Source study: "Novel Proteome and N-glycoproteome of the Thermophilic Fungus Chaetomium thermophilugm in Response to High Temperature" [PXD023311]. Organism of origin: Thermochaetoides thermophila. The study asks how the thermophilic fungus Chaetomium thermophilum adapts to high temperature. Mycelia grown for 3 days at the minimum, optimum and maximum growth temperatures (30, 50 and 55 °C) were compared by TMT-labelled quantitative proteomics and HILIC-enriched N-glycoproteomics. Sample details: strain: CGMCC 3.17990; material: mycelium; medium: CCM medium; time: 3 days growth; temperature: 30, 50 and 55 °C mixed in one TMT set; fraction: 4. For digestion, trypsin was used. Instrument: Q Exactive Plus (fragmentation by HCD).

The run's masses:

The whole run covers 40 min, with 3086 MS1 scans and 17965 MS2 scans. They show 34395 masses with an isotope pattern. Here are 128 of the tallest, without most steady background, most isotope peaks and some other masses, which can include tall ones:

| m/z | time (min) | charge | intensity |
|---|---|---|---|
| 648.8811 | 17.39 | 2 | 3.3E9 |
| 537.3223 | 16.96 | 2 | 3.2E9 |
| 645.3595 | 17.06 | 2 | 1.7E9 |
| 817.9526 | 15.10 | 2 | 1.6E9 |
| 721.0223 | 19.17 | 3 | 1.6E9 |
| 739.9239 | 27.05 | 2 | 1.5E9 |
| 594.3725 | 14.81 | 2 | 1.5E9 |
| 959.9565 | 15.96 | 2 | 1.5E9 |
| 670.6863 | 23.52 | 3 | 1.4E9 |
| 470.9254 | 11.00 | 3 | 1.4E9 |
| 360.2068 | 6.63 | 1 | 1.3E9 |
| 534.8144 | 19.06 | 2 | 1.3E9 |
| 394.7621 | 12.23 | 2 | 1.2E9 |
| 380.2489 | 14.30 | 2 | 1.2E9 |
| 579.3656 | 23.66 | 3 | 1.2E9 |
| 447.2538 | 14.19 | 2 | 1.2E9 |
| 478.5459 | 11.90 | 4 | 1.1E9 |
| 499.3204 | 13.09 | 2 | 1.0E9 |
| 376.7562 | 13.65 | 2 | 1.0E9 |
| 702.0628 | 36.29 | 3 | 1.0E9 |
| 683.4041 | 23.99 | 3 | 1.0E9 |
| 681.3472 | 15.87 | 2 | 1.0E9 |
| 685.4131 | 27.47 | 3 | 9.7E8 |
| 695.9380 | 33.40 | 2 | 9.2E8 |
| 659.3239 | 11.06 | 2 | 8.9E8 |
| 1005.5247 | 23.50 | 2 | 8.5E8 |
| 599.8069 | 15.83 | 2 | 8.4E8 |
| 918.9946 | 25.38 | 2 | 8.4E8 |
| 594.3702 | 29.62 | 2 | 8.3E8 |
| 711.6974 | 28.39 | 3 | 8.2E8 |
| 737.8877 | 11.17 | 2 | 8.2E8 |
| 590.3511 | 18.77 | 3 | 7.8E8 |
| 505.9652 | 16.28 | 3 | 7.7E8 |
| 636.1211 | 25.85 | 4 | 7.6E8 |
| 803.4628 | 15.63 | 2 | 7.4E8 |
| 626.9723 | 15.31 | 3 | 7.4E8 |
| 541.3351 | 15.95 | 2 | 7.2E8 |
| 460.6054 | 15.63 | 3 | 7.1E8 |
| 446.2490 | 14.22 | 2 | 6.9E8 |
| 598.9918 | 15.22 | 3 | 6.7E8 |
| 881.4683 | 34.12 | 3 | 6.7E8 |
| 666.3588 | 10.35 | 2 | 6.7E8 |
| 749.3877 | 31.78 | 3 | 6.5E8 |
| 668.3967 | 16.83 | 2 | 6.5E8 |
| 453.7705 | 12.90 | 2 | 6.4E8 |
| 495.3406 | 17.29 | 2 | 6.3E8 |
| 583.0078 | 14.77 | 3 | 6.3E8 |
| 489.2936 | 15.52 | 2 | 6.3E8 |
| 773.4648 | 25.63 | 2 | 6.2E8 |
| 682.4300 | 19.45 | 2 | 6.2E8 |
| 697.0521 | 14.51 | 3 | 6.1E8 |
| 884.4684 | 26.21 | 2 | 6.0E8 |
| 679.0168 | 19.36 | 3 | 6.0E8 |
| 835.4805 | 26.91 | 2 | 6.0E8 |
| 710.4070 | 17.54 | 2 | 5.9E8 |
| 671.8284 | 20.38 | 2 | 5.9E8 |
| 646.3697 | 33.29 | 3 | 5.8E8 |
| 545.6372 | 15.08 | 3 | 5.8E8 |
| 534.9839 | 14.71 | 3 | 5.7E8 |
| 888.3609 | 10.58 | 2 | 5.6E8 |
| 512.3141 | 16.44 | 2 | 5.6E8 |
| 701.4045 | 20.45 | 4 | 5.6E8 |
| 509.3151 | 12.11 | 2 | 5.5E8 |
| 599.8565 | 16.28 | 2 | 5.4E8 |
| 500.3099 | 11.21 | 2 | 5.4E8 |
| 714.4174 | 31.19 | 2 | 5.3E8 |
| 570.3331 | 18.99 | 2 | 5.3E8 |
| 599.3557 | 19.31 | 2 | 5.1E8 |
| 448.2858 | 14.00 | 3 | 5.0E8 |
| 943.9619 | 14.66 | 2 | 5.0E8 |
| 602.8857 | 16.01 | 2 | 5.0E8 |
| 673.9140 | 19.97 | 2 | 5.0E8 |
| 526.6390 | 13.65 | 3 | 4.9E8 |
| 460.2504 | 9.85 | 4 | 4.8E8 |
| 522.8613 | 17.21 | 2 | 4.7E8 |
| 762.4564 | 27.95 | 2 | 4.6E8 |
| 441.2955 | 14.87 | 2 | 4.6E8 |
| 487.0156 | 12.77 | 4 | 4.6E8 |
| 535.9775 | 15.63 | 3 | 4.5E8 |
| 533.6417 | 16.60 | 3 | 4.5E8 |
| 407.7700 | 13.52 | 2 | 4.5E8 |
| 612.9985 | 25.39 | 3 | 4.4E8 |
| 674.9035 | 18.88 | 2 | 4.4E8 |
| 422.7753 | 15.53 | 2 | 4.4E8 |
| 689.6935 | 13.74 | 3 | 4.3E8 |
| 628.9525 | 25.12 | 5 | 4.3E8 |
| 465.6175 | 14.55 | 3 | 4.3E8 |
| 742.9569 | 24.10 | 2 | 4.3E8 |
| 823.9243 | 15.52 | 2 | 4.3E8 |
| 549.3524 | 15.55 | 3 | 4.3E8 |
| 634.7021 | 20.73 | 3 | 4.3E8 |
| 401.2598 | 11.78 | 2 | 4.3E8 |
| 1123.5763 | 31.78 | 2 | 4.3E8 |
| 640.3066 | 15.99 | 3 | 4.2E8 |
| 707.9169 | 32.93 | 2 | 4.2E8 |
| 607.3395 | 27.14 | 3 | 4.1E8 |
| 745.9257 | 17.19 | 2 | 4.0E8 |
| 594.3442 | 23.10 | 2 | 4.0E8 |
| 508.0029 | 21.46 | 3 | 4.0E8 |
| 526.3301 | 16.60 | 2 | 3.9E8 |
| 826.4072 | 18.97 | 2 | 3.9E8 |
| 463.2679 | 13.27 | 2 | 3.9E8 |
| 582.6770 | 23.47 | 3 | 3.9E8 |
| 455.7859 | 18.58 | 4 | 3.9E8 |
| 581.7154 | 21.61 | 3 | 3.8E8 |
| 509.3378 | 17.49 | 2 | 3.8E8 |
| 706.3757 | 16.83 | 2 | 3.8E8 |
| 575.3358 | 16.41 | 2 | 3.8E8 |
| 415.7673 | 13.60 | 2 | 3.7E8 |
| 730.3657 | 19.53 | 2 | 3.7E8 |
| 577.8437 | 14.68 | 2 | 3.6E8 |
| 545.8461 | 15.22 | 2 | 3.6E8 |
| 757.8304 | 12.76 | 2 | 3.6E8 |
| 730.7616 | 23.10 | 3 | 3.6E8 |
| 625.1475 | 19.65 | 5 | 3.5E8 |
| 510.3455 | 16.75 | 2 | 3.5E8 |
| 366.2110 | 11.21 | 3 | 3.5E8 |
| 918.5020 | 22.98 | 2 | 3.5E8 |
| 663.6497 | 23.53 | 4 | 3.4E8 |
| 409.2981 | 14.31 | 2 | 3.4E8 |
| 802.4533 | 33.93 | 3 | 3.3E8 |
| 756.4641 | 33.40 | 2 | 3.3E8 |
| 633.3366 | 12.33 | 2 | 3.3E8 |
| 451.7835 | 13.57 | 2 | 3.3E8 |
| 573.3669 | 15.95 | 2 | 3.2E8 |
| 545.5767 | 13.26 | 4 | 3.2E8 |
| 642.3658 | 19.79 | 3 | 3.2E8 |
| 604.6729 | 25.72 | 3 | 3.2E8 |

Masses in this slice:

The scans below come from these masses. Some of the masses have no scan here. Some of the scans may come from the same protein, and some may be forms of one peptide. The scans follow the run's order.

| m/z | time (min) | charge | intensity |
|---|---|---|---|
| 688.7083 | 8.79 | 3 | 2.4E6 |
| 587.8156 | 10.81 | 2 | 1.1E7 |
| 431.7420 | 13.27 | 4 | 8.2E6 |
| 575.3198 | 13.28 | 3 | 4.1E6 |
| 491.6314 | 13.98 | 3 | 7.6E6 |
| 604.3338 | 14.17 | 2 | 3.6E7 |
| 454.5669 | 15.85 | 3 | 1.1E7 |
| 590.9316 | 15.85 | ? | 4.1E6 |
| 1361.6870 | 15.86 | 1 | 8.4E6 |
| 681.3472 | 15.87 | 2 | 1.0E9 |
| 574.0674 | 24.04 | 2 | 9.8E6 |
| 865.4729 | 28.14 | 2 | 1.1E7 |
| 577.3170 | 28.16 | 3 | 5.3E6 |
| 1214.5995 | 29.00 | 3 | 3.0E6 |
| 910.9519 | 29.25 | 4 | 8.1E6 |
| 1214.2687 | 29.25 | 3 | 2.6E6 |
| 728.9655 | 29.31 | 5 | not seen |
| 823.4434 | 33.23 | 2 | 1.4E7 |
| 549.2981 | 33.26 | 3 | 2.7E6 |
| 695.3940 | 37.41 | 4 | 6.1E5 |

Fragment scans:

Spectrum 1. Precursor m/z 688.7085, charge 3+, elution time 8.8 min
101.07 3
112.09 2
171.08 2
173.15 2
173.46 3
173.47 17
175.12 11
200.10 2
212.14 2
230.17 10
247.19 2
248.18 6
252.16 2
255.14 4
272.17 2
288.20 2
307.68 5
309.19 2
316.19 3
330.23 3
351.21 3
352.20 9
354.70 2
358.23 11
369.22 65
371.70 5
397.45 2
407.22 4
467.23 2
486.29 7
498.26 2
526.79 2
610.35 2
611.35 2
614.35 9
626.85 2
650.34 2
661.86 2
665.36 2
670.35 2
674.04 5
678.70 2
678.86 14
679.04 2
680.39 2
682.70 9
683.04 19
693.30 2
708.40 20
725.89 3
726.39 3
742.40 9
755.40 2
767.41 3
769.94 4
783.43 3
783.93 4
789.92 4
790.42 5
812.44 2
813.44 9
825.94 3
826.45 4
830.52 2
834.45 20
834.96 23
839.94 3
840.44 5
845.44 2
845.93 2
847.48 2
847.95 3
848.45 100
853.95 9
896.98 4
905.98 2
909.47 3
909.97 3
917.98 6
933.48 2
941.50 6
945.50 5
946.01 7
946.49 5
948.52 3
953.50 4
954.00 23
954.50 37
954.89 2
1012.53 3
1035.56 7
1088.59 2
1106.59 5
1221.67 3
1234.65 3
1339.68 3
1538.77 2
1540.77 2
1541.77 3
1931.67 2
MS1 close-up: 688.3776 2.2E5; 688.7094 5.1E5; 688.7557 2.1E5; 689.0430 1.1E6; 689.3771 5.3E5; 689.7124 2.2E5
Proposed sequence: (tmt)-QQQQAQASTRPIEPPR (confident, 99%)
From: U1-type domain-containing protein (CTHT_0064280, G0SEM5, Chaetomium thermophilum)
Matched peaks: y1 175.12 | y2 272.17 | y3 369.22 | y4 498.26 | y5 611.35 | y6 708.40 | y6++ 354.70 | y9++ 526.79 | y12++ 661.86 | y13++ 725.89 | y14++ 789.92 | y15++ 853.95 | b1 358.23 | b2 486.29 | b3 614.35 | b4 742.40 | b5 813.44 | b6 941.50 | b7 1012.53 | b10++ 678.86 | b12++ 783.93 | b13++ 848.45 | b14++ 896.98 | b15++ 945.50 | y2-NH3 255.14 | y3-H2O 351.21 | y3-NH3 352.20 | y7-NH3 847.48 | y8-NH3 948.52 | y9-NH3 1035.56 | y10-NH3 1106.59 | y11-NH3 1234.65 | b10-NH3 1339.68 | b10-NH3++ 670.35 | b13-NH3++ 839.94 | a1 330.23 | precursor-H2O+++ 682.70 | precursor-NH3+++ 683.04 | int QA 200.10 | immonium Q 101.07 | immonium R-NH3 112.09 | tag ion 230.17 | y13++ 13C 726.39 | y14++ 13C 790.42 | b13-NH3++ 13C 840.44 | b15++ 13C 946.01

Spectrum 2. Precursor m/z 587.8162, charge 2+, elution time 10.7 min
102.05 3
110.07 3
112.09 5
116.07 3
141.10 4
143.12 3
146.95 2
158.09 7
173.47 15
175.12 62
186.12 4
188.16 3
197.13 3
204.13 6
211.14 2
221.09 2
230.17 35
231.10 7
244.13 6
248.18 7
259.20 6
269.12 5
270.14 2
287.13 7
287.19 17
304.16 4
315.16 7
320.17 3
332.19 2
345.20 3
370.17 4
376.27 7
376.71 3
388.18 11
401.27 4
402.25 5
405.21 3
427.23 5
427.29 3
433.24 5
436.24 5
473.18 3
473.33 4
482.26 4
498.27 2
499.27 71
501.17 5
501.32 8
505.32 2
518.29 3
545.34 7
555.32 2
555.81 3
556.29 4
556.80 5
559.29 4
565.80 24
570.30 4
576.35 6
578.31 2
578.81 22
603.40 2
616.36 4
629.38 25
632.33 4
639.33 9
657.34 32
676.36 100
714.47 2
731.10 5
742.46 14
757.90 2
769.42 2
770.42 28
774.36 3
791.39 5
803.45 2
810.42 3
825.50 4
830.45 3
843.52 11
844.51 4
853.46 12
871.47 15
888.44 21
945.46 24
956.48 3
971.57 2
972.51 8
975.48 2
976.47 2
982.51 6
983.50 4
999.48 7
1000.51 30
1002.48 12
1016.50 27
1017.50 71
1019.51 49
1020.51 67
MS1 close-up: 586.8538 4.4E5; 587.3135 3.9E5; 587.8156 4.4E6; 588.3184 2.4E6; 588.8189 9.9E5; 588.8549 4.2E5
Proposed sequence: (tmt)-GPDGTLTER (confident, 99%)
From: Putative sporulation-related protein (CTHT_0047720, G0SAT6, Chaetomium thermophilum)
Matched peaks: y1 175.12 | y2 304.16 | y3 405.21 | y4 518.29 | y6 676.36 | y7 791.39 | y8 888.44 | b1 287.19 | b3 499.27 | b4 556.29 | b5 657.34 | b6 770.42 | b7 871.47 | b8 1000.51 | y1-NH3 158.09 | y2-NH3 287.13 | y3-NH3 388.18 | y7-NH3 774.36 | b5-H2O 639.33 | b7-H2O 853.46 | a1 259.20 | precursor-H2O++ 578.81 | int TE 231.10 | immonium E 102.05 | immonium R-NH3 112.09 | tag ion 230.17

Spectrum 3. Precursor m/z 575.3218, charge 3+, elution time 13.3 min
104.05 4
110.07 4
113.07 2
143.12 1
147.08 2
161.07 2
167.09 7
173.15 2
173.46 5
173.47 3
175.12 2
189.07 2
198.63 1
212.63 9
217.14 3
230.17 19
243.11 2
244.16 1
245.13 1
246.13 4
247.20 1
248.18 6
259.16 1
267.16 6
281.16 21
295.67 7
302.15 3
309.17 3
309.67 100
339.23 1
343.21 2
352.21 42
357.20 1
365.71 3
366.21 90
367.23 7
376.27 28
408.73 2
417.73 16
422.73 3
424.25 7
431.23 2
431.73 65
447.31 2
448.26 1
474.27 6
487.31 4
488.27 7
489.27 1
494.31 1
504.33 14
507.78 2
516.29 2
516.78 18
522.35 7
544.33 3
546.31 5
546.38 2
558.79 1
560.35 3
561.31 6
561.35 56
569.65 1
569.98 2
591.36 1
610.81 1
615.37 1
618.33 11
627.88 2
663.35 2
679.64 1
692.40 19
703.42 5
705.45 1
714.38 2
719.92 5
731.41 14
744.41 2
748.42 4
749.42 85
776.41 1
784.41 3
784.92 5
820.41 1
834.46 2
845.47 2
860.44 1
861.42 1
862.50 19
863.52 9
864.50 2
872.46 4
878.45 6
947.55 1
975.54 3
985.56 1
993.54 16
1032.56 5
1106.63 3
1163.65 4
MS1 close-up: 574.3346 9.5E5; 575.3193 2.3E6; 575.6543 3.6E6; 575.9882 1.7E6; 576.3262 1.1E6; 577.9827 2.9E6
Proposed sequence: (tmt)-H(cam)HGIMIGMGQK(tmt) (leaning, 65%); or (tmt)-HH(cam)GIMIGMGQK(tmt) (doubtful, 25%)
From: Actin (CTHT_0062070, G0SE15, Chaetomium thermophilum)
Matched peaks (top candidate): y1 376.27 | y2 504.33 | y3 561.35 | y4 692.40 | y5 749.42 | y6 862.50 | y7 993.54 | y8 1106.63 | y9 1163.65 | b1 424.25 | b1++ 212.63 | b2 561.31 | b2++ 281.16 | b3 618.33 | b3++ 309.67 | b4 731.41 | b4++ 366.21 | b5++ 431.73 | b6 975.54 | b6++ 488.27 | b7 1032.56 | b7++ 516.78 | b9++ 610.81 | y2-NH3 487.31 | y2-NH3++ 244.16 | y3-NH3 544.33 | y6-NH3 845.47 | b4-H2O++ 357.20 | b5-H2O++ 422.73 | b7-H2O++ 507.78 | a4 703.42 | a6 947.55 | int GM-CO 161.07 | int GM 189.07 | int IM-CO 217.14 | int IM 245.13 | int GIM 302.15 | immonium M 104.05 | immonium H 110.07 | tag ion 230.17

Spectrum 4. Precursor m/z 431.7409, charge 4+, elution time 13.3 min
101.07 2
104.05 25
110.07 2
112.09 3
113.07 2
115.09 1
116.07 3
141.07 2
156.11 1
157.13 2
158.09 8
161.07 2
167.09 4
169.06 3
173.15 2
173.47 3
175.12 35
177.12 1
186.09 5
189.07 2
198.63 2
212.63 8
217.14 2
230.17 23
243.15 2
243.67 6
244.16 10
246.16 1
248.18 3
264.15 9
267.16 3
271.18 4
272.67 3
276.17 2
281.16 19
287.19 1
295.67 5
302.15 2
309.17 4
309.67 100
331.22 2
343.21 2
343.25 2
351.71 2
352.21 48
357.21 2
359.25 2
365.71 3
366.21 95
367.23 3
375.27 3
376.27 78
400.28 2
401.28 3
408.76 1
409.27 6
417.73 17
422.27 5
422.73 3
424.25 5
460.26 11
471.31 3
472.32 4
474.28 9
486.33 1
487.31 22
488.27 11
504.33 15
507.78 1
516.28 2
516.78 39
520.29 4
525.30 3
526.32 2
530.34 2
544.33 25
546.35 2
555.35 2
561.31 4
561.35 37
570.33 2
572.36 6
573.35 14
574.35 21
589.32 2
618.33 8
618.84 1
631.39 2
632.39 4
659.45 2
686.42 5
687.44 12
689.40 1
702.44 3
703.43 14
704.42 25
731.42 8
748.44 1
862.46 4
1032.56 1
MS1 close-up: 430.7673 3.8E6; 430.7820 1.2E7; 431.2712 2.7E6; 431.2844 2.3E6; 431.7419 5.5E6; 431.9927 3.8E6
Proposed sequence: (tmt)-H(cam)HGIMIGMGQK(tmt) (fairly confident, 85%); or (tmt)-HH(cam)GIMIGMGQK(tmt) (doubtful, 5%)
From: Actin (CTHT_0062070, G0SE15, Chaetomium thermophilum)
Matched peaks (top candidate): y1 376.27 | y2 504.33 | y3 561.35 | b1 424.25 | b1++ 212.63 | b2 561.31 | b2++ 281.16 | b3 618.33 | b3++ 309.67 | b4 731.42 | b4++ 366.21 | b5 862.46 | b6++ 488.27 | b7 1032.56 | b7++ 516.78 | y1-NH3 359.25 | y2-NH3 487.31 | y2-NH3++ 244.16 | y3-NH3 544.33 | y3-NH3++ 272.67 | b4-H2O++ 357.21 | b5-H2O++ 422.73 | b7-H2O++ 507.78 | int GQ-CO 158.09 | int GM-CO 161.07 | int GQ 186.09 | int GM 189.07 | int GIM 302.15 | immonium Q 101.07 | immonium M 104.05 | immonium H 110.07 | tag ion 230.17

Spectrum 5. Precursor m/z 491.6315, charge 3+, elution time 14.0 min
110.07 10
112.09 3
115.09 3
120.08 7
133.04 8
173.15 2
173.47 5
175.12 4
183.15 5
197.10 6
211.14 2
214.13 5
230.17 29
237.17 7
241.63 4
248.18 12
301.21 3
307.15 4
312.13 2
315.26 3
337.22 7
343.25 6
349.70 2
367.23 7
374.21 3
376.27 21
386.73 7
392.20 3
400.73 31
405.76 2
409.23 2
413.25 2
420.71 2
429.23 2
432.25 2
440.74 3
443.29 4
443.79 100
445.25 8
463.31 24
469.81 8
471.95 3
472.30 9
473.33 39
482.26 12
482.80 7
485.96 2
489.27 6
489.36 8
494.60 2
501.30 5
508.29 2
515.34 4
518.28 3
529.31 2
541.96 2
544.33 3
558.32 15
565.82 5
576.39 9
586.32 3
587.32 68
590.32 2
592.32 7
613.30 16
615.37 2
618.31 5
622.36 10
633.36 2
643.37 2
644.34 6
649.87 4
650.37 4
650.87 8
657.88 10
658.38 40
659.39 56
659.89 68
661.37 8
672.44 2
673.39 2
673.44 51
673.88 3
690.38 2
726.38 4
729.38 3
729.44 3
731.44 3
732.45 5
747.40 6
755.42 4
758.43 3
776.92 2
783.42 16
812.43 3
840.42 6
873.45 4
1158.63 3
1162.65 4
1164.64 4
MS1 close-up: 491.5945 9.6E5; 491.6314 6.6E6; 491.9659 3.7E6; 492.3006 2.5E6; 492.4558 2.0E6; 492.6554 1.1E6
Proposed sequence: (tmt)-LEDGRPLSK(tmt) (confident, 99%)
From: Autophagy-related protein (CTHT_0057390, G0SCI8, Chaetomium thermophilum)
Matched peaks: y1 376.27 | y2 463.31 | y3 576.39 | y4 673.44 | y4++ 337.22 | y6++ 443.79 | y7++ 501.30 | y8++ 565.82 | b1 343.25 | b2 472.30 | b3 587.32 | b4 644.34 | b5++ 400.73 | b5-NH3 783.42 | b6-NH3++ 440.74 | a1 315.26 | immonium R-NH3 112.09 | tag ion 230.17

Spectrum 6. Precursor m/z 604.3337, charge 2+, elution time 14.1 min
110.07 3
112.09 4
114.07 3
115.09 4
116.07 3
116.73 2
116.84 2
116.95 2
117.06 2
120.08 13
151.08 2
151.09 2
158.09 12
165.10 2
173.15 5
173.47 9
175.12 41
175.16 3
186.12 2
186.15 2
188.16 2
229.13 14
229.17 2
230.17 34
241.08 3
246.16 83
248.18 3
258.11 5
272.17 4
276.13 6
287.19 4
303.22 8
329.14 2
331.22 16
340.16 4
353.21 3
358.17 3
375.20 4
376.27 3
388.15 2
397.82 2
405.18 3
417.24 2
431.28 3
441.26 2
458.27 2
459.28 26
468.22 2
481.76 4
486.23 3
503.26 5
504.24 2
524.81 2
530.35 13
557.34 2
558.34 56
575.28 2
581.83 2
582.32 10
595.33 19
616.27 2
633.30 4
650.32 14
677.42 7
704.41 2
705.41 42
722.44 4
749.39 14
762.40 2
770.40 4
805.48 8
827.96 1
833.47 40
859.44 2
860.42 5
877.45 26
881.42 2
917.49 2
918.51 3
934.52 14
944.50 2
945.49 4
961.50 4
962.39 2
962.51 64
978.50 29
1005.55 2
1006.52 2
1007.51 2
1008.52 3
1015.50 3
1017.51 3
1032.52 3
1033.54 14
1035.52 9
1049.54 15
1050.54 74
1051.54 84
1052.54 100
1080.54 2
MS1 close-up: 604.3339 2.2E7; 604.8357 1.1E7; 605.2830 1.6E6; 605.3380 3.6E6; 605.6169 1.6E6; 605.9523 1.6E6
Proposed sequence: (tmt)-TQVFQEAR (confident, 99%)
From: Coatomer subunit gamma (CTHT_0012100, G0S125, Chaetomium thermophilum)
Matched peaks: y1 175.12 | y2 246.16 | y3 375.20 | y4 503.26 | y5 650.32 | y6 749.39 | y7 877.45 | b1 331.22 | b2 459.28 | b3 558.34 | b4 705.41 | b5 833.47 | b6 962.51 | b7 1033.54 | y1-NH3 158.09 | y2-NH3 229.13 | y3-NH3 358.17 | y4-NH3 486.23 | y5-NH3 633.30 | y7-H2O 859.44 | y7-NH3 860.42 | b2-H2O 441.26 | b6-H2O 944.50 | b6-NH3 945.49 | a1 303.22 | a2 431.28 | a3 530.35 | a4 677.42 | a5 805.48 | a6 934.52 | precursor-H2O++ 595.33 | int QE 258.11 | int FQ 276.13 | int QEA 329.14 | int FQE 405.18 | int VFQE 504.24 | immonium R-NH3 112.09 | immonium F 120.08 | tag ion 230.17

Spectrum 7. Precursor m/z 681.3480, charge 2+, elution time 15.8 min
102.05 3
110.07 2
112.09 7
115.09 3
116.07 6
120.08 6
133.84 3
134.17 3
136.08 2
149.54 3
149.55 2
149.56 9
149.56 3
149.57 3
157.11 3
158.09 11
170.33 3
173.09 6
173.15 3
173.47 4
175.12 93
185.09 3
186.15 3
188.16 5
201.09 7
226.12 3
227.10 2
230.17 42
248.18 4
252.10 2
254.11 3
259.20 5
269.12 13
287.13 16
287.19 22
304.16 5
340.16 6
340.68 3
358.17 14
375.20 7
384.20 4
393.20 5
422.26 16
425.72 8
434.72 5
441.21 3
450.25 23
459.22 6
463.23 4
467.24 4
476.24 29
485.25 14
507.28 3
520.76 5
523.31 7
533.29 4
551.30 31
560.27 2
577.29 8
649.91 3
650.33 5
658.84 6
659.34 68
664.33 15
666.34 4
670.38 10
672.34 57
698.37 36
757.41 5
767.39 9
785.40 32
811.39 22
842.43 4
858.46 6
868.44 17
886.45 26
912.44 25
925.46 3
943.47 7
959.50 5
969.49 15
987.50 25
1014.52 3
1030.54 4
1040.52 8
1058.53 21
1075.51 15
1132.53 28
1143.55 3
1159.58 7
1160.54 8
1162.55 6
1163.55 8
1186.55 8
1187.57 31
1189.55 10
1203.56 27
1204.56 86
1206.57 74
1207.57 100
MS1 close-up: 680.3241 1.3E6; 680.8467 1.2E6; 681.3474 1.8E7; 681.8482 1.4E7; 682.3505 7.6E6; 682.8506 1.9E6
Proposed sequence: (tmt)-GYTFSTTAER (confident, 99%)
From: Actin (CTHT_0062070, G0SE15, Chaetomium thermophilum)
Matched peaks: y1 175.12 | y2 304.16 | y3 375.20 | y4 476.24 | y5 577.29 | y6 664.33 | y7 811.39 | y8 912.44 | y9 1075.51 | b1 287.19 | b2 450.25 | b3 551.30 | b4 698.37 | b5 785.40 | b6 886.45 | b7 987.50 | b8 1058.53 | b9 1187.57 | y1-H2O 157.11 | y1-NH3 158.09 | y2-NH3 287.13 | y3-NH3 358.17 | y4-NH3 459.22 | y5-NH3 560.27 | b3-H2O 533.29 | b5-H2O 767.39 | b6-H2O 868.44 | b7-H2O 969.49 | b8-H2O 1040.52 | a1 259.20 | a2 422.26 | a3 523.31 | a4 670.38 | a5 757.41 | a6 858.46 | a7 959.50 | a8 1030.54 | a9 1159.58 | precursor-H2O++ 672.34 | int TA 173.09 | int AE 201.09 | immonium E 102.05 | immonium R-NH3 112.09 | immonium F 120.08 | immonium Y 136.08 | tag ion 230.17

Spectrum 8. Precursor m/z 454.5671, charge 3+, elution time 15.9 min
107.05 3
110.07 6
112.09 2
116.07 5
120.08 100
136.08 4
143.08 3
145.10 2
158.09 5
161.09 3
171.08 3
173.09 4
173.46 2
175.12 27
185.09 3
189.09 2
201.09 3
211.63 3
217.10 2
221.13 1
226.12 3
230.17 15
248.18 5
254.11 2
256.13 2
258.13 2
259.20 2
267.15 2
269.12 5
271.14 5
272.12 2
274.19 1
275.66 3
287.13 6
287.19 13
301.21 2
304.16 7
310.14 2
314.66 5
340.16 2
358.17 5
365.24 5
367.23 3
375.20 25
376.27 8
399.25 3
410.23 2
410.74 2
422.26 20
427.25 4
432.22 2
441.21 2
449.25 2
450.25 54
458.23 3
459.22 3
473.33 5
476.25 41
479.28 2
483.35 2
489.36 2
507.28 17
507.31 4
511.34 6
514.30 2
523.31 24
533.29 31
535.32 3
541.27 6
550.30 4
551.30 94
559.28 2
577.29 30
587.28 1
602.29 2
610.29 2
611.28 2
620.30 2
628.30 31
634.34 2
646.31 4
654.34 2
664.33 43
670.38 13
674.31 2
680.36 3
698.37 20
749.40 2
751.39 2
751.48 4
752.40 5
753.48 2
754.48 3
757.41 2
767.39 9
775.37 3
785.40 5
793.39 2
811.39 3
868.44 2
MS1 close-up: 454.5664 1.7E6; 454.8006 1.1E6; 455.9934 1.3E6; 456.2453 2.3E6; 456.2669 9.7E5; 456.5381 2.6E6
Same neutral mass as scan 7, in a different charge state and at about the same time. The peaks in common include scan 7's b5, y1, y2, y3, y4, y5, y6 and y7.
Proposed sequence: (tmt)-GYTFSTTAER (confident, 99%)
From: Actin (CTHT_0062070, G0SE15, Chaetomium thermophilum)
Matched peaks: y1 175.12 | y2 304.16 | y3 375.20 | y4 476.25 | y5 577.29 | y6 664.33 | y7 811.39 | b1 287.19 | b2 450.25 | b3 551.30 | b4 698.37 | b5 785.40 | y1-NH3 158.09 | y2-NH3 287.13 | y3-NH3 358.17 | y4-H2O 458.23 | y4-NH3 459.22 | y5-H2O 559.28 | y6-H2O 646.31 | y7-H2O 793.39 | b3-H2O 533.29 | b4-H2O 680.36 | b5-H2O 767.39 | b6-H2O 868.44 | a1 259.20 | a2 422.26 | a3 523.31 | a4 670.38 | a5 757.41 | int TA-CO 145.10 | int ST-CO 161.09 | int ST-H2O 171.08 | int TA 173.09 | int ST 189.09 | int AE 201.09 | immonium R-NH3 112.09 | immonium F 120.08 | immonium Y 136.08 | tag ion 230.17

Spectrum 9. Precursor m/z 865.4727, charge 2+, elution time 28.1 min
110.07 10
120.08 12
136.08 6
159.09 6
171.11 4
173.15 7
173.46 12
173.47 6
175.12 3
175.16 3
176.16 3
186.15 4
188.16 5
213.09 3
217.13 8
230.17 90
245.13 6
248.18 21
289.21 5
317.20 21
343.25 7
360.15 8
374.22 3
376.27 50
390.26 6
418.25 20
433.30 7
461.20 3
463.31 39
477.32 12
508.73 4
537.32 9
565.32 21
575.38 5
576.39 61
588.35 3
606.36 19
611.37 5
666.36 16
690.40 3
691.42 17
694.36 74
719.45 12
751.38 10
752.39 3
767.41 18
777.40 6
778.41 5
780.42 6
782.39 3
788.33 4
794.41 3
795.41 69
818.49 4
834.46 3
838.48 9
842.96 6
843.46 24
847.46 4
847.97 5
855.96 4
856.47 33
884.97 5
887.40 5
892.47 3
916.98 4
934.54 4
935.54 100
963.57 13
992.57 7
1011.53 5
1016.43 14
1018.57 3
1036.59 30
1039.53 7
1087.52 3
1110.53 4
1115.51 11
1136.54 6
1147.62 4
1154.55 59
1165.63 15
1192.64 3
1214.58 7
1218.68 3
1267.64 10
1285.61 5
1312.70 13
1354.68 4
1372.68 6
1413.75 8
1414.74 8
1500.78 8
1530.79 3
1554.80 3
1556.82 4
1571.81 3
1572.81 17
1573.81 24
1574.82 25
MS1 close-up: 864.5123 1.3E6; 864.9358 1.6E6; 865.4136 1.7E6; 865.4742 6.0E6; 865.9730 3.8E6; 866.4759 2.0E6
Proposed sequence: (tmt)-STFETPFDISK(tmt) (confident, 99%)
From: Coatomer subunit gamma (CTHT_0012100, G0S125, Chaetomium thermophilum)
Matched peaks: y1 376.27 | y2 463.31 | y3 576.39 | y4 691.42 | y5 838.48 | y6 935.54 | y7 1036.59 | y8 1165.63 | y9 1312.70 | y10 1413.75 | b1 317.20 | b2 418.25 | b3 565.32 | b4 694.36 | b5 795.41 | b7 1039.53 | b8 1154.55 | b9 1267.64 | b10 1354.68 | y7-H2O 1018.57 | y8-H2O 1147.62 | b5-H2O 777.40 | b8-H2O 1136.54 | a1 289.21 | a2 390.26 | a3 537.32 | a4 666.36 | a5 767.41 | a7 1011.53 | precursor-H2O++ 856.47 | int PF-CO 217.13 | int PF 245.13 | int PFD 360.15 | int TPFD 461.20 | immonium F 120.08 | tag ion 230.17 | y10 13C 1414.74

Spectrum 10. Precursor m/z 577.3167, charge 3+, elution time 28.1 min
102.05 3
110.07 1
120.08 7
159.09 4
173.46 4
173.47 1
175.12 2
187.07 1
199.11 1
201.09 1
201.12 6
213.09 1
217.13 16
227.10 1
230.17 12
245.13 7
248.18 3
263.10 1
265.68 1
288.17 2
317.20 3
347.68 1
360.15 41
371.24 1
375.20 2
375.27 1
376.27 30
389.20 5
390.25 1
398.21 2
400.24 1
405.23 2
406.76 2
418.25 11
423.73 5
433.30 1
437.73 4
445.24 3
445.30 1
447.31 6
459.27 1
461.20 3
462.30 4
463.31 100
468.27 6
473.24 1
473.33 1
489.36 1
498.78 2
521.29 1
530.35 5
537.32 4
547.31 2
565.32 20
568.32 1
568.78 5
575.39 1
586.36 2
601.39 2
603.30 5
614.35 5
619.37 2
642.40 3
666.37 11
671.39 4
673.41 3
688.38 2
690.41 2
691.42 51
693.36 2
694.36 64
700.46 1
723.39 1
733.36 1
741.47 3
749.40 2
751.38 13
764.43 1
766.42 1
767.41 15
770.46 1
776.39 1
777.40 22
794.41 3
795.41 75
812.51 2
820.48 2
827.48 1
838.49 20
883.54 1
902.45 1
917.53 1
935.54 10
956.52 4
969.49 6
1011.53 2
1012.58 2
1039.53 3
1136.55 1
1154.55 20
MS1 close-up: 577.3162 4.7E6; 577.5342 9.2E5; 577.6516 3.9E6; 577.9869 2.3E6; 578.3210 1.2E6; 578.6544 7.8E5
The same neutral mass as scan 9, in a different charge state and at about the same time. Shared peaks include scan 9's b5, b7, b8, y1, y2, y4, y5 and y6.
Proposed sequence: (tmt)-STFETPFDISK(tmt) (confident, 99%)
From: Coatomer subunit gamma (CTHT_0012100, G0S125, Chaetomium thermophilum)
Matched peaks: y1 376.27 | y2 463.31 | y4 691.42 | y5 838.49 | y6 935.54 | y6++ 468.27 | b1 317.20 | b2 418.25 | b3 565.32 | b4 694.36 | b5 795.41 | b7 1039.53 | b8 1154.55 | y2-H2O 445.30 | y4-H2O 673.41 | y5-H2O 820.48 | y6-H2O 917.53 | y6-H2O++ 459.27 | b2-H2O 400.24 | b3-H2O 547.31 | b5-H2O 777.40 | b8-H2O 1136.55 | a2 390.25 | a3 537.32 | a4 666.37 | a5 767.41 | a7 1011.53 | int TP 199.11 | int IS 201.12 | int PF-CO 217.13 | int PF 245.13 | int FD 263.10 | int PFD 360.15 | int TPFD 461.20 | int PFDI 473.24 | immonium E 102.05 | immonium F 120.08 | tag ion 230.17

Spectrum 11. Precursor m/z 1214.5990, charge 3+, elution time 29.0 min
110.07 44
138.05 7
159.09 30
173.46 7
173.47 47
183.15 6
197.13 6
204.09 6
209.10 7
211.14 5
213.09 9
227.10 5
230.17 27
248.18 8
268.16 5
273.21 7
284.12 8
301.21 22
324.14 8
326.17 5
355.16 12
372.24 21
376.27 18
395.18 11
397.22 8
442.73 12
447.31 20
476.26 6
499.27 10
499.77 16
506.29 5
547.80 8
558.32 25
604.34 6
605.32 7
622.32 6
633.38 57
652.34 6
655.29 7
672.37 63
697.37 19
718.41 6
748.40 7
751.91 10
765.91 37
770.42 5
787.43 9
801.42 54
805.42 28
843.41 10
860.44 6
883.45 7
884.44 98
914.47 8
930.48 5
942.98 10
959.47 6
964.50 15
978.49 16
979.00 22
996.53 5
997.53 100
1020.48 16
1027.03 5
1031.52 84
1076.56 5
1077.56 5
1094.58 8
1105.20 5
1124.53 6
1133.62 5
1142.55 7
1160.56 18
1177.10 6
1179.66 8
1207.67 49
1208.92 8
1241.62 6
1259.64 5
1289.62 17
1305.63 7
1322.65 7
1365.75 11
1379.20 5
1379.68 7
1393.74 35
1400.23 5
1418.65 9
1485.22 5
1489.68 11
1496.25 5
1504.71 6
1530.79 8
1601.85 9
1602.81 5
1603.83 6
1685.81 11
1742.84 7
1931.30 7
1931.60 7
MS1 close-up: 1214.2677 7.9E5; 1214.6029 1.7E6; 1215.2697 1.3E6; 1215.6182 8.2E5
Proposed sequence: (tmt)-AAWNPDLPLWHAPEGAPVAEEEPEGN(deam)GEAK(tmt) picked at isotope +1 (fairly confident, 90%)
From: Thioesterase domain-containing protein (CTHT_0044730, G0S966, Chaetomium thermophilum)
Matched peaks: y1 376.27 | y2 447.31 | y4 633.38 | y5 748.40 | y6 805.42 | y8 1031.52 | y9 1160.56 | y10 1289.62 | y11 1418.65 | y12 1489.68 | y14 1685.81 | y14++ 843.41 | y18++ 1020.48 | y20++ 1124.53 | y23++ 1322.65 | y26++ 1485.22 | b1 301.21 | b2 372.24 | b3 558.32 | b4 672.37 | b6 884.44 | b7 997.53 | b8 1094.58 | b9 1207.67 | b10 1393.74 | b11 1530.79 | b11++ 765.91 | b12 1601.85 | b12++ 801.42 | b14++ 914.47 | b15++ 942.98 | b16++ 978.49 | b17++ 1027.03 | b18++ 1076.56 | b22++ 1305.63 | b26++ 1504.71 | y9-H2O 1142.55 | b8-NH3 1077.56 | a1 273.21 | a10 1365.75 | int LP-CO 183.15 | int PV 197.13 | int HA 209.10 | int LP 211.14 | int PD 213.09 | int PE 227.10 | int APV 268.16 | int PEG 284.12 | int WH 324.14 | int PDL 326.17 | int APEG 355.16 | int WHA 395.18 | int PLW 397.22 | int PLWHA 605.32 | int PVAEEE 655.29 | immonium H 110.07 | immonium W 159.09 | tag ion 230.17 | b16++ 13C 979.00

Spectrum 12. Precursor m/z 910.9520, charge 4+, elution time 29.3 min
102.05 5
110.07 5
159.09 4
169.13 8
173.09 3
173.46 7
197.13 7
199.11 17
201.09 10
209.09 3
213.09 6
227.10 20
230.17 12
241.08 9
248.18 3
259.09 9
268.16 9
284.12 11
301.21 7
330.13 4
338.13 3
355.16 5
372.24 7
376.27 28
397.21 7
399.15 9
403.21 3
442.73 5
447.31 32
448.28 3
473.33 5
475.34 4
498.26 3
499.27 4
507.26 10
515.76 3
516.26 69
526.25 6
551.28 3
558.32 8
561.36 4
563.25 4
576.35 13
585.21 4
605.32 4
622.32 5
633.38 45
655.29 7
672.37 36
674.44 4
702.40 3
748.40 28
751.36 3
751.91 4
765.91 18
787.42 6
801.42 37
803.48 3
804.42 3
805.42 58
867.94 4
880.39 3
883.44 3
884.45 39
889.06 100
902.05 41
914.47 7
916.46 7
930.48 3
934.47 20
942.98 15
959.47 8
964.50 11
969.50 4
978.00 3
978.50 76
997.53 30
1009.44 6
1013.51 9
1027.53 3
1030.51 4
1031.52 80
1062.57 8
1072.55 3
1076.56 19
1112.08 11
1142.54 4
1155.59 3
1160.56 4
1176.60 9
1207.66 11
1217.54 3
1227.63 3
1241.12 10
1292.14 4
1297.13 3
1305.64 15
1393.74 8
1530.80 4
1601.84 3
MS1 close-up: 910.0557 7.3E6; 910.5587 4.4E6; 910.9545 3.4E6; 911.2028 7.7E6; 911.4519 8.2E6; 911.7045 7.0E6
Proposed sequence: (tmt)-AAWNPDLPLWHAPEGAPVAEEEPEGN(deam)GEAK(tmt) (confident, 99%)
From: Thioesterase domain-containing protein (CTHT_0044730, G0S966, Chaetomium thermophilum)
Matched peaks: y1 376.27 | y2 447.31 | y3 576.35 | y4 633.38 | y5 748.40 | y6 805.42 | y6++ 403.21 | y7 934.47 | y8 1031.52 | y8++ 516.26 | y9 1160.56 | b1 301.21 | b2 372.24 | b3 558.32 | b4 672.37 | b6 884.45 | b7 997.53 | b9 1207.66 | b10 1393.74 | b11 1530.80 | b11++ 765.91 | b12 1601.84 | b12++ 801.42 | b14++ 914.47 | b15++ 942.98 | b16++ 978.50 | b18++ 1076.56 | b19++ 1112.08 | b20++ 1176.60 | b21++ 1241.12 | b22++ 1305.64 | y6-H2O 787.42 | y7-H2O 916.46 | y8-H2O 1013.51 | y8-H2O++ 507.26 | y9-H2O 1142.54 | b16-H2O++ 969.50 | b22-NH3++ 1297.13 | int PV-CO 169.13 | int AE-CO 173.09 | int PV 197.13 | int PE-CO 199.11 | int AE 201.09 | int PE-H2O 209.09 | int PD 213.09 | int PE 227.10 | int EE-H2O 241.08 | int EE 259.09 | int APV 268.16 | int PEG 284.12 | int AEE 330.13 | int APEG 355.16 | int PVAE 397.21 | int PEGN(deam) 399.15 | int PVAEE 526.25 | int PEGAPV 551.28 | int PEGN(deam)GE 585.21 | int PLWHA 605.32 | int PVAEEE 655.29 | immonium E 102.05 | immonium H 110.07 | immonium W 159.09 | tag ion 230.17

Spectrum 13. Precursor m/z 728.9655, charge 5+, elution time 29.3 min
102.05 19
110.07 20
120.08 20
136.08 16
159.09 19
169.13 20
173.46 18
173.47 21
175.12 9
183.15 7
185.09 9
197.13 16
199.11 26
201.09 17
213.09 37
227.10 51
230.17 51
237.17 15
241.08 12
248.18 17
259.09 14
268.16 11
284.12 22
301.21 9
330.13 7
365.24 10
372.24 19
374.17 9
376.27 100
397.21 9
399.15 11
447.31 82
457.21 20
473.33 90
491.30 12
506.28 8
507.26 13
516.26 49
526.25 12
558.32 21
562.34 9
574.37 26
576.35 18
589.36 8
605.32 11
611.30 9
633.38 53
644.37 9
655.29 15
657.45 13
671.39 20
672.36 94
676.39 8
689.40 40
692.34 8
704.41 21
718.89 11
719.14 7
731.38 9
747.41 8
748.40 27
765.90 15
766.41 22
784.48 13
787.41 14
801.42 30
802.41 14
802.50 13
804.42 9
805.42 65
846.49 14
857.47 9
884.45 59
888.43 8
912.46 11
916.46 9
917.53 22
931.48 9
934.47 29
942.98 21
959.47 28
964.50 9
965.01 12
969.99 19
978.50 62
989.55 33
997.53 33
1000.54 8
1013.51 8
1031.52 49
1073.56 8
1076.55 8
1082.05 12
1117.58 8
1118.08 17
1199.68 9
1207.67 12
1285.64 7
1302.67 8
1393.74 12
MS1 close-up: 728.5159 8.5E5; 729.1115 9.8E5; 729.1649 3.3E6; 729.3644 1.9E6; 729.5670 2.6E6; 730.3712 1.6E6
Same neutral mass as scan 12, in a different charge state and at about the same time. Recurring here: that scan's y2, y3, y4, y5, y6, y7, y8 and y8++.
Proposed sequence: (tmt)-AAWNPDLPLWHAPEGAPVAEEEPEGN(deam)GEAK(tmt) (confident, 98%)
From: Thioesterase domain-containing protein (CTHT_0044730, G0S966, Chaetomium thermophilum)
Matched peaks: y1 376.27 | y2 447.31 | y3 576.35 | y4 633.38 | y5 748.40 | y6 805.42 | y7 934.47 | y8 1031.52 | y8++ 516.26 | b1 301.21 | b2 372.24 | b3 558.32 | b4 672.36 | b6 884.45 | b7 997.53 | b9 1207.67 | b10 1393.74 | b11++ 765.90 | b12++ 801.42 | b15++ 942.98 | b16++ 978.50 | y5-NH3 731.38 | y6-H2O 787.41 | y7-H2O 916.46 | y8-H2O 1013.51 | y8-H2O++ 507.26 | b16-NH3++ 969.99 | a4 644.37 | int PV-CO 169.13 | int PD-CO 185.09 | int PV 197.13 | int PE-CO 199.11 | int AE 201.09 | int PD 213.09 | int PE 227.10 | int EE-H2O 241.08 | int EE 259.09 | int APV 268.16 | int PEG 284.12 | int AEE 330.13 | int PVAE 397.21 | int PEGN(deam) 399.15 | int PVAEE 526.25 | int PLWHA 605.32 | int PVAEEE 655.29 | immonium E 102.05 | immonium H 110.07 | immonium W 159.09 | tag ion 230.17 | b11++ 13C 766.41

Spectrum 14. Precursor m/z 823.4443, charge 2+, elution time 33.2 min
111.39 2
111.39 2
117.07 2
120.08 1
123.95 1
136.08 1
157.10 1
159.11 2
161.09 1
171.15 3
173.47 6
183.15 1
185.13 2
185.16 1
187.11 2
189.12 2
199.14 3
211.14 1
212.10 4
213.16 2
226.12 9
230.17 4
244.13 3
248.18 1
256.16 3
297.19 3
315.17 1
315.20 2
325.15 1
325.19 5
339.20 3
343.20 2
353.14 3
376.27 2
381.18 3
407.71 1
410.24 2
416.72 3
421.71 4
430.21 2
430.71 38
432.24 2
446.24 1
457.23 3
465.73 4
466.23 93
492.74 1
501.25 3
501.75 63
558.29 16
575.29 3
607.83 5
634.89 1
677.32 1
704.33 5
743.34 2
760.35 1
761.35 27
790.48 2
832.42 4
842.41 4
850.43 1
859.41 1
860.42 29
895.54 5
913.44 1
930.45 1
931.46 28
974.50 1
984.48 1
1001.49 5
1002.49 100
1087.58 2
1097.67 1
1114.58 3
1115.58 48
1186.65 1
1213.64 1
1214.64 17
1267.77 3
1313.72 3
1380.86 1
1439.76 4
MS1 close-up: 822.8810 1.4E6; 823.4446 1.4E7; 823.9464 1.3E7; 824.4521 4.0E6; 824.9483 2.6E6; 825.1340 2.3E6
Proposed sequence: (tmt)-SEEEGVAALVVGSVA (confident, 99%)
From: Coatomer subunit gamma (CTHT_0012100, G0S125, Chaetomium thermophilum)
Matched peaks: y2 189.12 | y5 432.24 | b2 446.24 | b3 575.29 | b4 704.33 | b5 761.35 | b6 860.42 | b7 931.46 | b8 1002.49 | b9 1115.58 | b10 1214.64 | b11 1313.72 | y4-H2O 315.17 | b5-H2O 743.34 | b6-H2O 842.41 | b7-H2O 913.44 | b8-H2O 984.48 | b13-H2O 1439.76 | a6 832.42 | a8 974.50 | a9 1087.58 | a10 1186.65 | int GV 157.10 | int SV-CO 159.11 | int VV-CO 171.15 | int AL 185.13 | int LV-CO 185.16 | int SV 187.11 | int VV 199.14 | int LV 213.16 | int VGS-H2O 226.12 | int VGS 244.13 | int AAL 256.16 | int VVGS 343.20 | tag ion 230.17

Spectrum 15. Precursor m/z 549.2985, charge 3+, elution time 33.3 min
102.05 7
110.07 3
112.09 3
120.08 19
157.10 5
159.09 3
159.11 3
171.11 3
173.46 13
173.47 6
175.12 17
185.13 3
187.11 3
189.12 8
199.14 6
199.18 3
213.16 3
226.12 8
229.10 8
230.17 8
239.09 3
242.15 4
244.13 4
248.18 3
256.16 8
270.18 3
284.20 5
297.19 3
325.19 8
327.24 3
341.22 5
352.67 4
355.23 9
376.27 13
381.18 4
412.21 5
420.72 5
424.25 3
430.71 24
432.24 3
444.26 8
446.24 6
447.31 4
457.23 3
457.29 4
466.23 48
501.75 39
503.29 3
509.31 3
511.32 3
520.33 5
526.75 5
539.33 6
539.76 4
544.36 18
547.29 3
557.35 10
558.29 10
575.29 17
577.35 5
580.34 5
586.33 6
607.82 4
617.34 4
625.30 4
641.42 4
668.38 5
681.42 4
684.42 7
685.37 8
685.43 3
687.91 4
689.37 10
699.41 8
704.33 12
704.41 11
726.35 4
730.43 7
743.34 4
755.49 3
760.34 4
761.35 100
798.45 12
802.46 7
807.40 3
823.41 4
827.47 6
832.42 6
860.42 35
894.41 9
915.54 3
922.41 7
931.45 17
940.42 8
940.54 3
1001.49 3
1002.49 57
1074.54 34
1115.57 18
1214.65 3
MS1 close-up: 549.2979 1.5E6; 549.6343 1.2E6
The same neutral mass as scan 14, in a different charge state and at about the same time. Recurring here: scan 14's b5, b6, b7, b8, b9, b10, y2 and y5.
Proposed sequence: (tmt)-SEEEGVAALVVGSVA (confident, 99%)
From: Coatomer subunit gamma (CTHT_0012100, G0S125, Chaetomium thermophilum)
Matched peaks: y2 189.12 | y5 432.24 | b2 446.24 | b3 575.29 | b4 704.33 | b5 761.35 | b6 860.42 | b7 931.45 | b8 1002.49 | b9 1115.57 | b10 1214.65 | y2-H2O 171.11 | b5-H2O 743.34 | a3 547.29 | a6 832.42 | int VGS-H2O 226.12 | int VAA 242.15 | int VGS 244.13 | int AAL 256.16 | int ALV 284.20 | int VAAL 355.23 | immonium E 102.05 | tag ion 230.17

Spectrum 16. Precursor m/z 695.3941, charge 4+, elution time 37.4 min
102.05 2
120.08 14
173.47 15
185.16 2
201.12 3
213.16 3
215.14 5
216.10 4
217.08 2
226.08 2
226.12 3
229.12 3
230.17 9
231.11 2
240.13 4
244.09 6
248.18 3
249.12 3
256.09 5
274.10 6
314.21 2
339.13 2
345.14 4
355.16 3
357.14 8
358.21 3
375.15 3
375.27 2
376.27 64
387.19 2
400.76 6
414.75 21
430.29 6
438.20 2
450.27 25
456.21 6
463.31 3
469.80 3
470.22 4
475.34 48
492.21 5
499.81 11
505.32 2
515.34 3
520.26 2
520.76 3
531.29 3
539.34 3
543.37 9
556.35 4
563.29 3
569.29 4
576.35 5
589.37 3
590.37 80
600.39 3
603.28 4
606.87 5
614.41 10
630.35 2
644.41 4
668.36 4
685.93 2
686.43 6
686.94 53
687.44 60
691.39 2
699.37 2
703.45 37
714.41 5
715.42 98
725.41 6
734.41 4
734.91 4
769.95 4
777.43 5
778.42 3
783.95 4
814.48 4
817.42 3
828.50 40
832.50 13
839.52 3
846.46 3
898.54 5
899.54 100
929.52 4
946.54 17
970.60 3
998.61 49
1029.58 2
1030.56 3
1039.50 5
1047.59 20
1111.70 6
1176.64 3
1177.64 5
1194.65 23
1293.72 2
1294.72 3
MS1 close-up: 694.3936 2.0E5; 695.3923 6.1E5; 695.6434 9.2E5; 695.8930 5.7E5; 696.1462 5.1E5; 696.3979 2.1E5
Proposed sequence: not identified

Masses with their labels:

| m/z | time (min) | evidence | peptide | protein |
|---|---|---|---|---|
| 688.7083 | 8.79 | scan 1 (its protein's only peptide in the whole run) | (tmt)-QQQQAQASTRPIEPPR | U1-type domain-containing protein (G0SEM5) (rests on one peptide) |
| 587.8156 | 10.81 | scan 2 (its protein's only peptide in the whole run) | (tmt)-GPDGTLTER | Putative sporulation-related protein (G0SAT6) (rests on one peptide) |
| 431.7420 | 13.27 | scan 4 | (tmt)-H(cam)HGIMIGMGQK(tmt) (site uncertain) | Actin (G0SE15) |
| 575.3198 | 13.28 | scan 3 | (tmt)-H(cam)HGIMIGMGQK(tmt) (site uncertain) | Actin (G0SE15) |
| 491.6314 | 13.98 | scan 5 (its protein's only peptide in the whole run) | (tmt)-LEDGRPLSK(tmt) | Autophagy-related protein (G0SCI8) (rests on one peptide) |
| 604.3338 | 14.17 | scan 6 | (tmt)-TQVFQEAR | Coatomer subunit gamma (G0S125) |
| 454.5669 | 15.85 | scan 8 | (tmt)-GYTFSTTAER | Actin (G0SE15) |
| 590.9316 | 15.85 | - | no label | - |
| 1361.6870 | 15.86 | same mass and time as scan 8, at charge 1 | (tmt)-GYTFSTTAER | Actin (G0SE15) |
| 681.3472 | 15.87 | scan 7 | (tmt)-GYTFSTTAER | Actin (G0SE15) |
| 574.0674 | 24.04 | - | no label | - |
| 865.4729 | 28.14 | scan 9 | (tmt)-STFETPFDISK(tmt) | Coatomer subunit gamma (G0S125) |
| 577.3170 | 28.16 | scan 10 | (tmt)-STFETPFDISK(tmt) | Coatomer subunit gamma (G0S125) |
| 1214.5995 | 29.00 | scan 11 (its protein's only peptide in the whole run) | (tmt)-AAWNPDLPLWHAPEGAPVAEEEPEGN(deam)GEAK(tmt) picked at isotope +1 | Thioesterase domain-containing protein (G0S966) (rests on one peptide) |
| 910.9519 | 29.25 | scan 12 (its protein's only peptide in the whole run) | (tmt)-AAWNPDLPLWHAPEGAPVAEEEPEGN(deam)GEAK(tmt) | Thioesterase domain-containing protein (G0S966) (rests on one peptide) |
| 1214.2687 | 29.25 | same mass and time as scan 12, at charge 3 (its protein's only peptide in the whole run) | (tmt)-AAWNPDLPLWHAPEGAPVAEEEPEGN(deam)GEAK(tmt) | Thioesterase domain-containing protein (G0S966) (rests on one peptide) |
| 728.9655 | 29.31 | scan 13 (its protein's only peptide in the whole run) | (tmt)-AAWNPDLPLWHAPEGAPVAEEEPEGN(deam)GEAK(tmt) | Thioesterase domain-containing protein (G0S966) (rests on one peptide) |
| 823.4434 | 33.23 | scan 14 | (tmt)-SEEEGVAALVVGSVA | Coatomer subunit gamma (G0S125) |
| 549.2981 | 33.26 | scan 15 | (tmt)-SEEEGVAALVVGSVA | Coatomer subunit gamma (G0S125) |
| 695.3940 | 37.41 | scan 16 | no label | - |

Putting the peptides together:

- Scans 3, 4, 7 and 8: 2 peptides of Actin (CTHT_0062070, G0SE15, Chaetomium thermophilum). These scans cover residues 40-50 and 197-206 of its 375 residues.
- Scans 6, 9, 10, 14 and 15: 3 peptides of Coatomer subunit gamma (CTHT_0012100, G0S125, Chaetomium thermophilum). These scans cover residues 20-27, 590-600 and 903-917 of its 917 residues.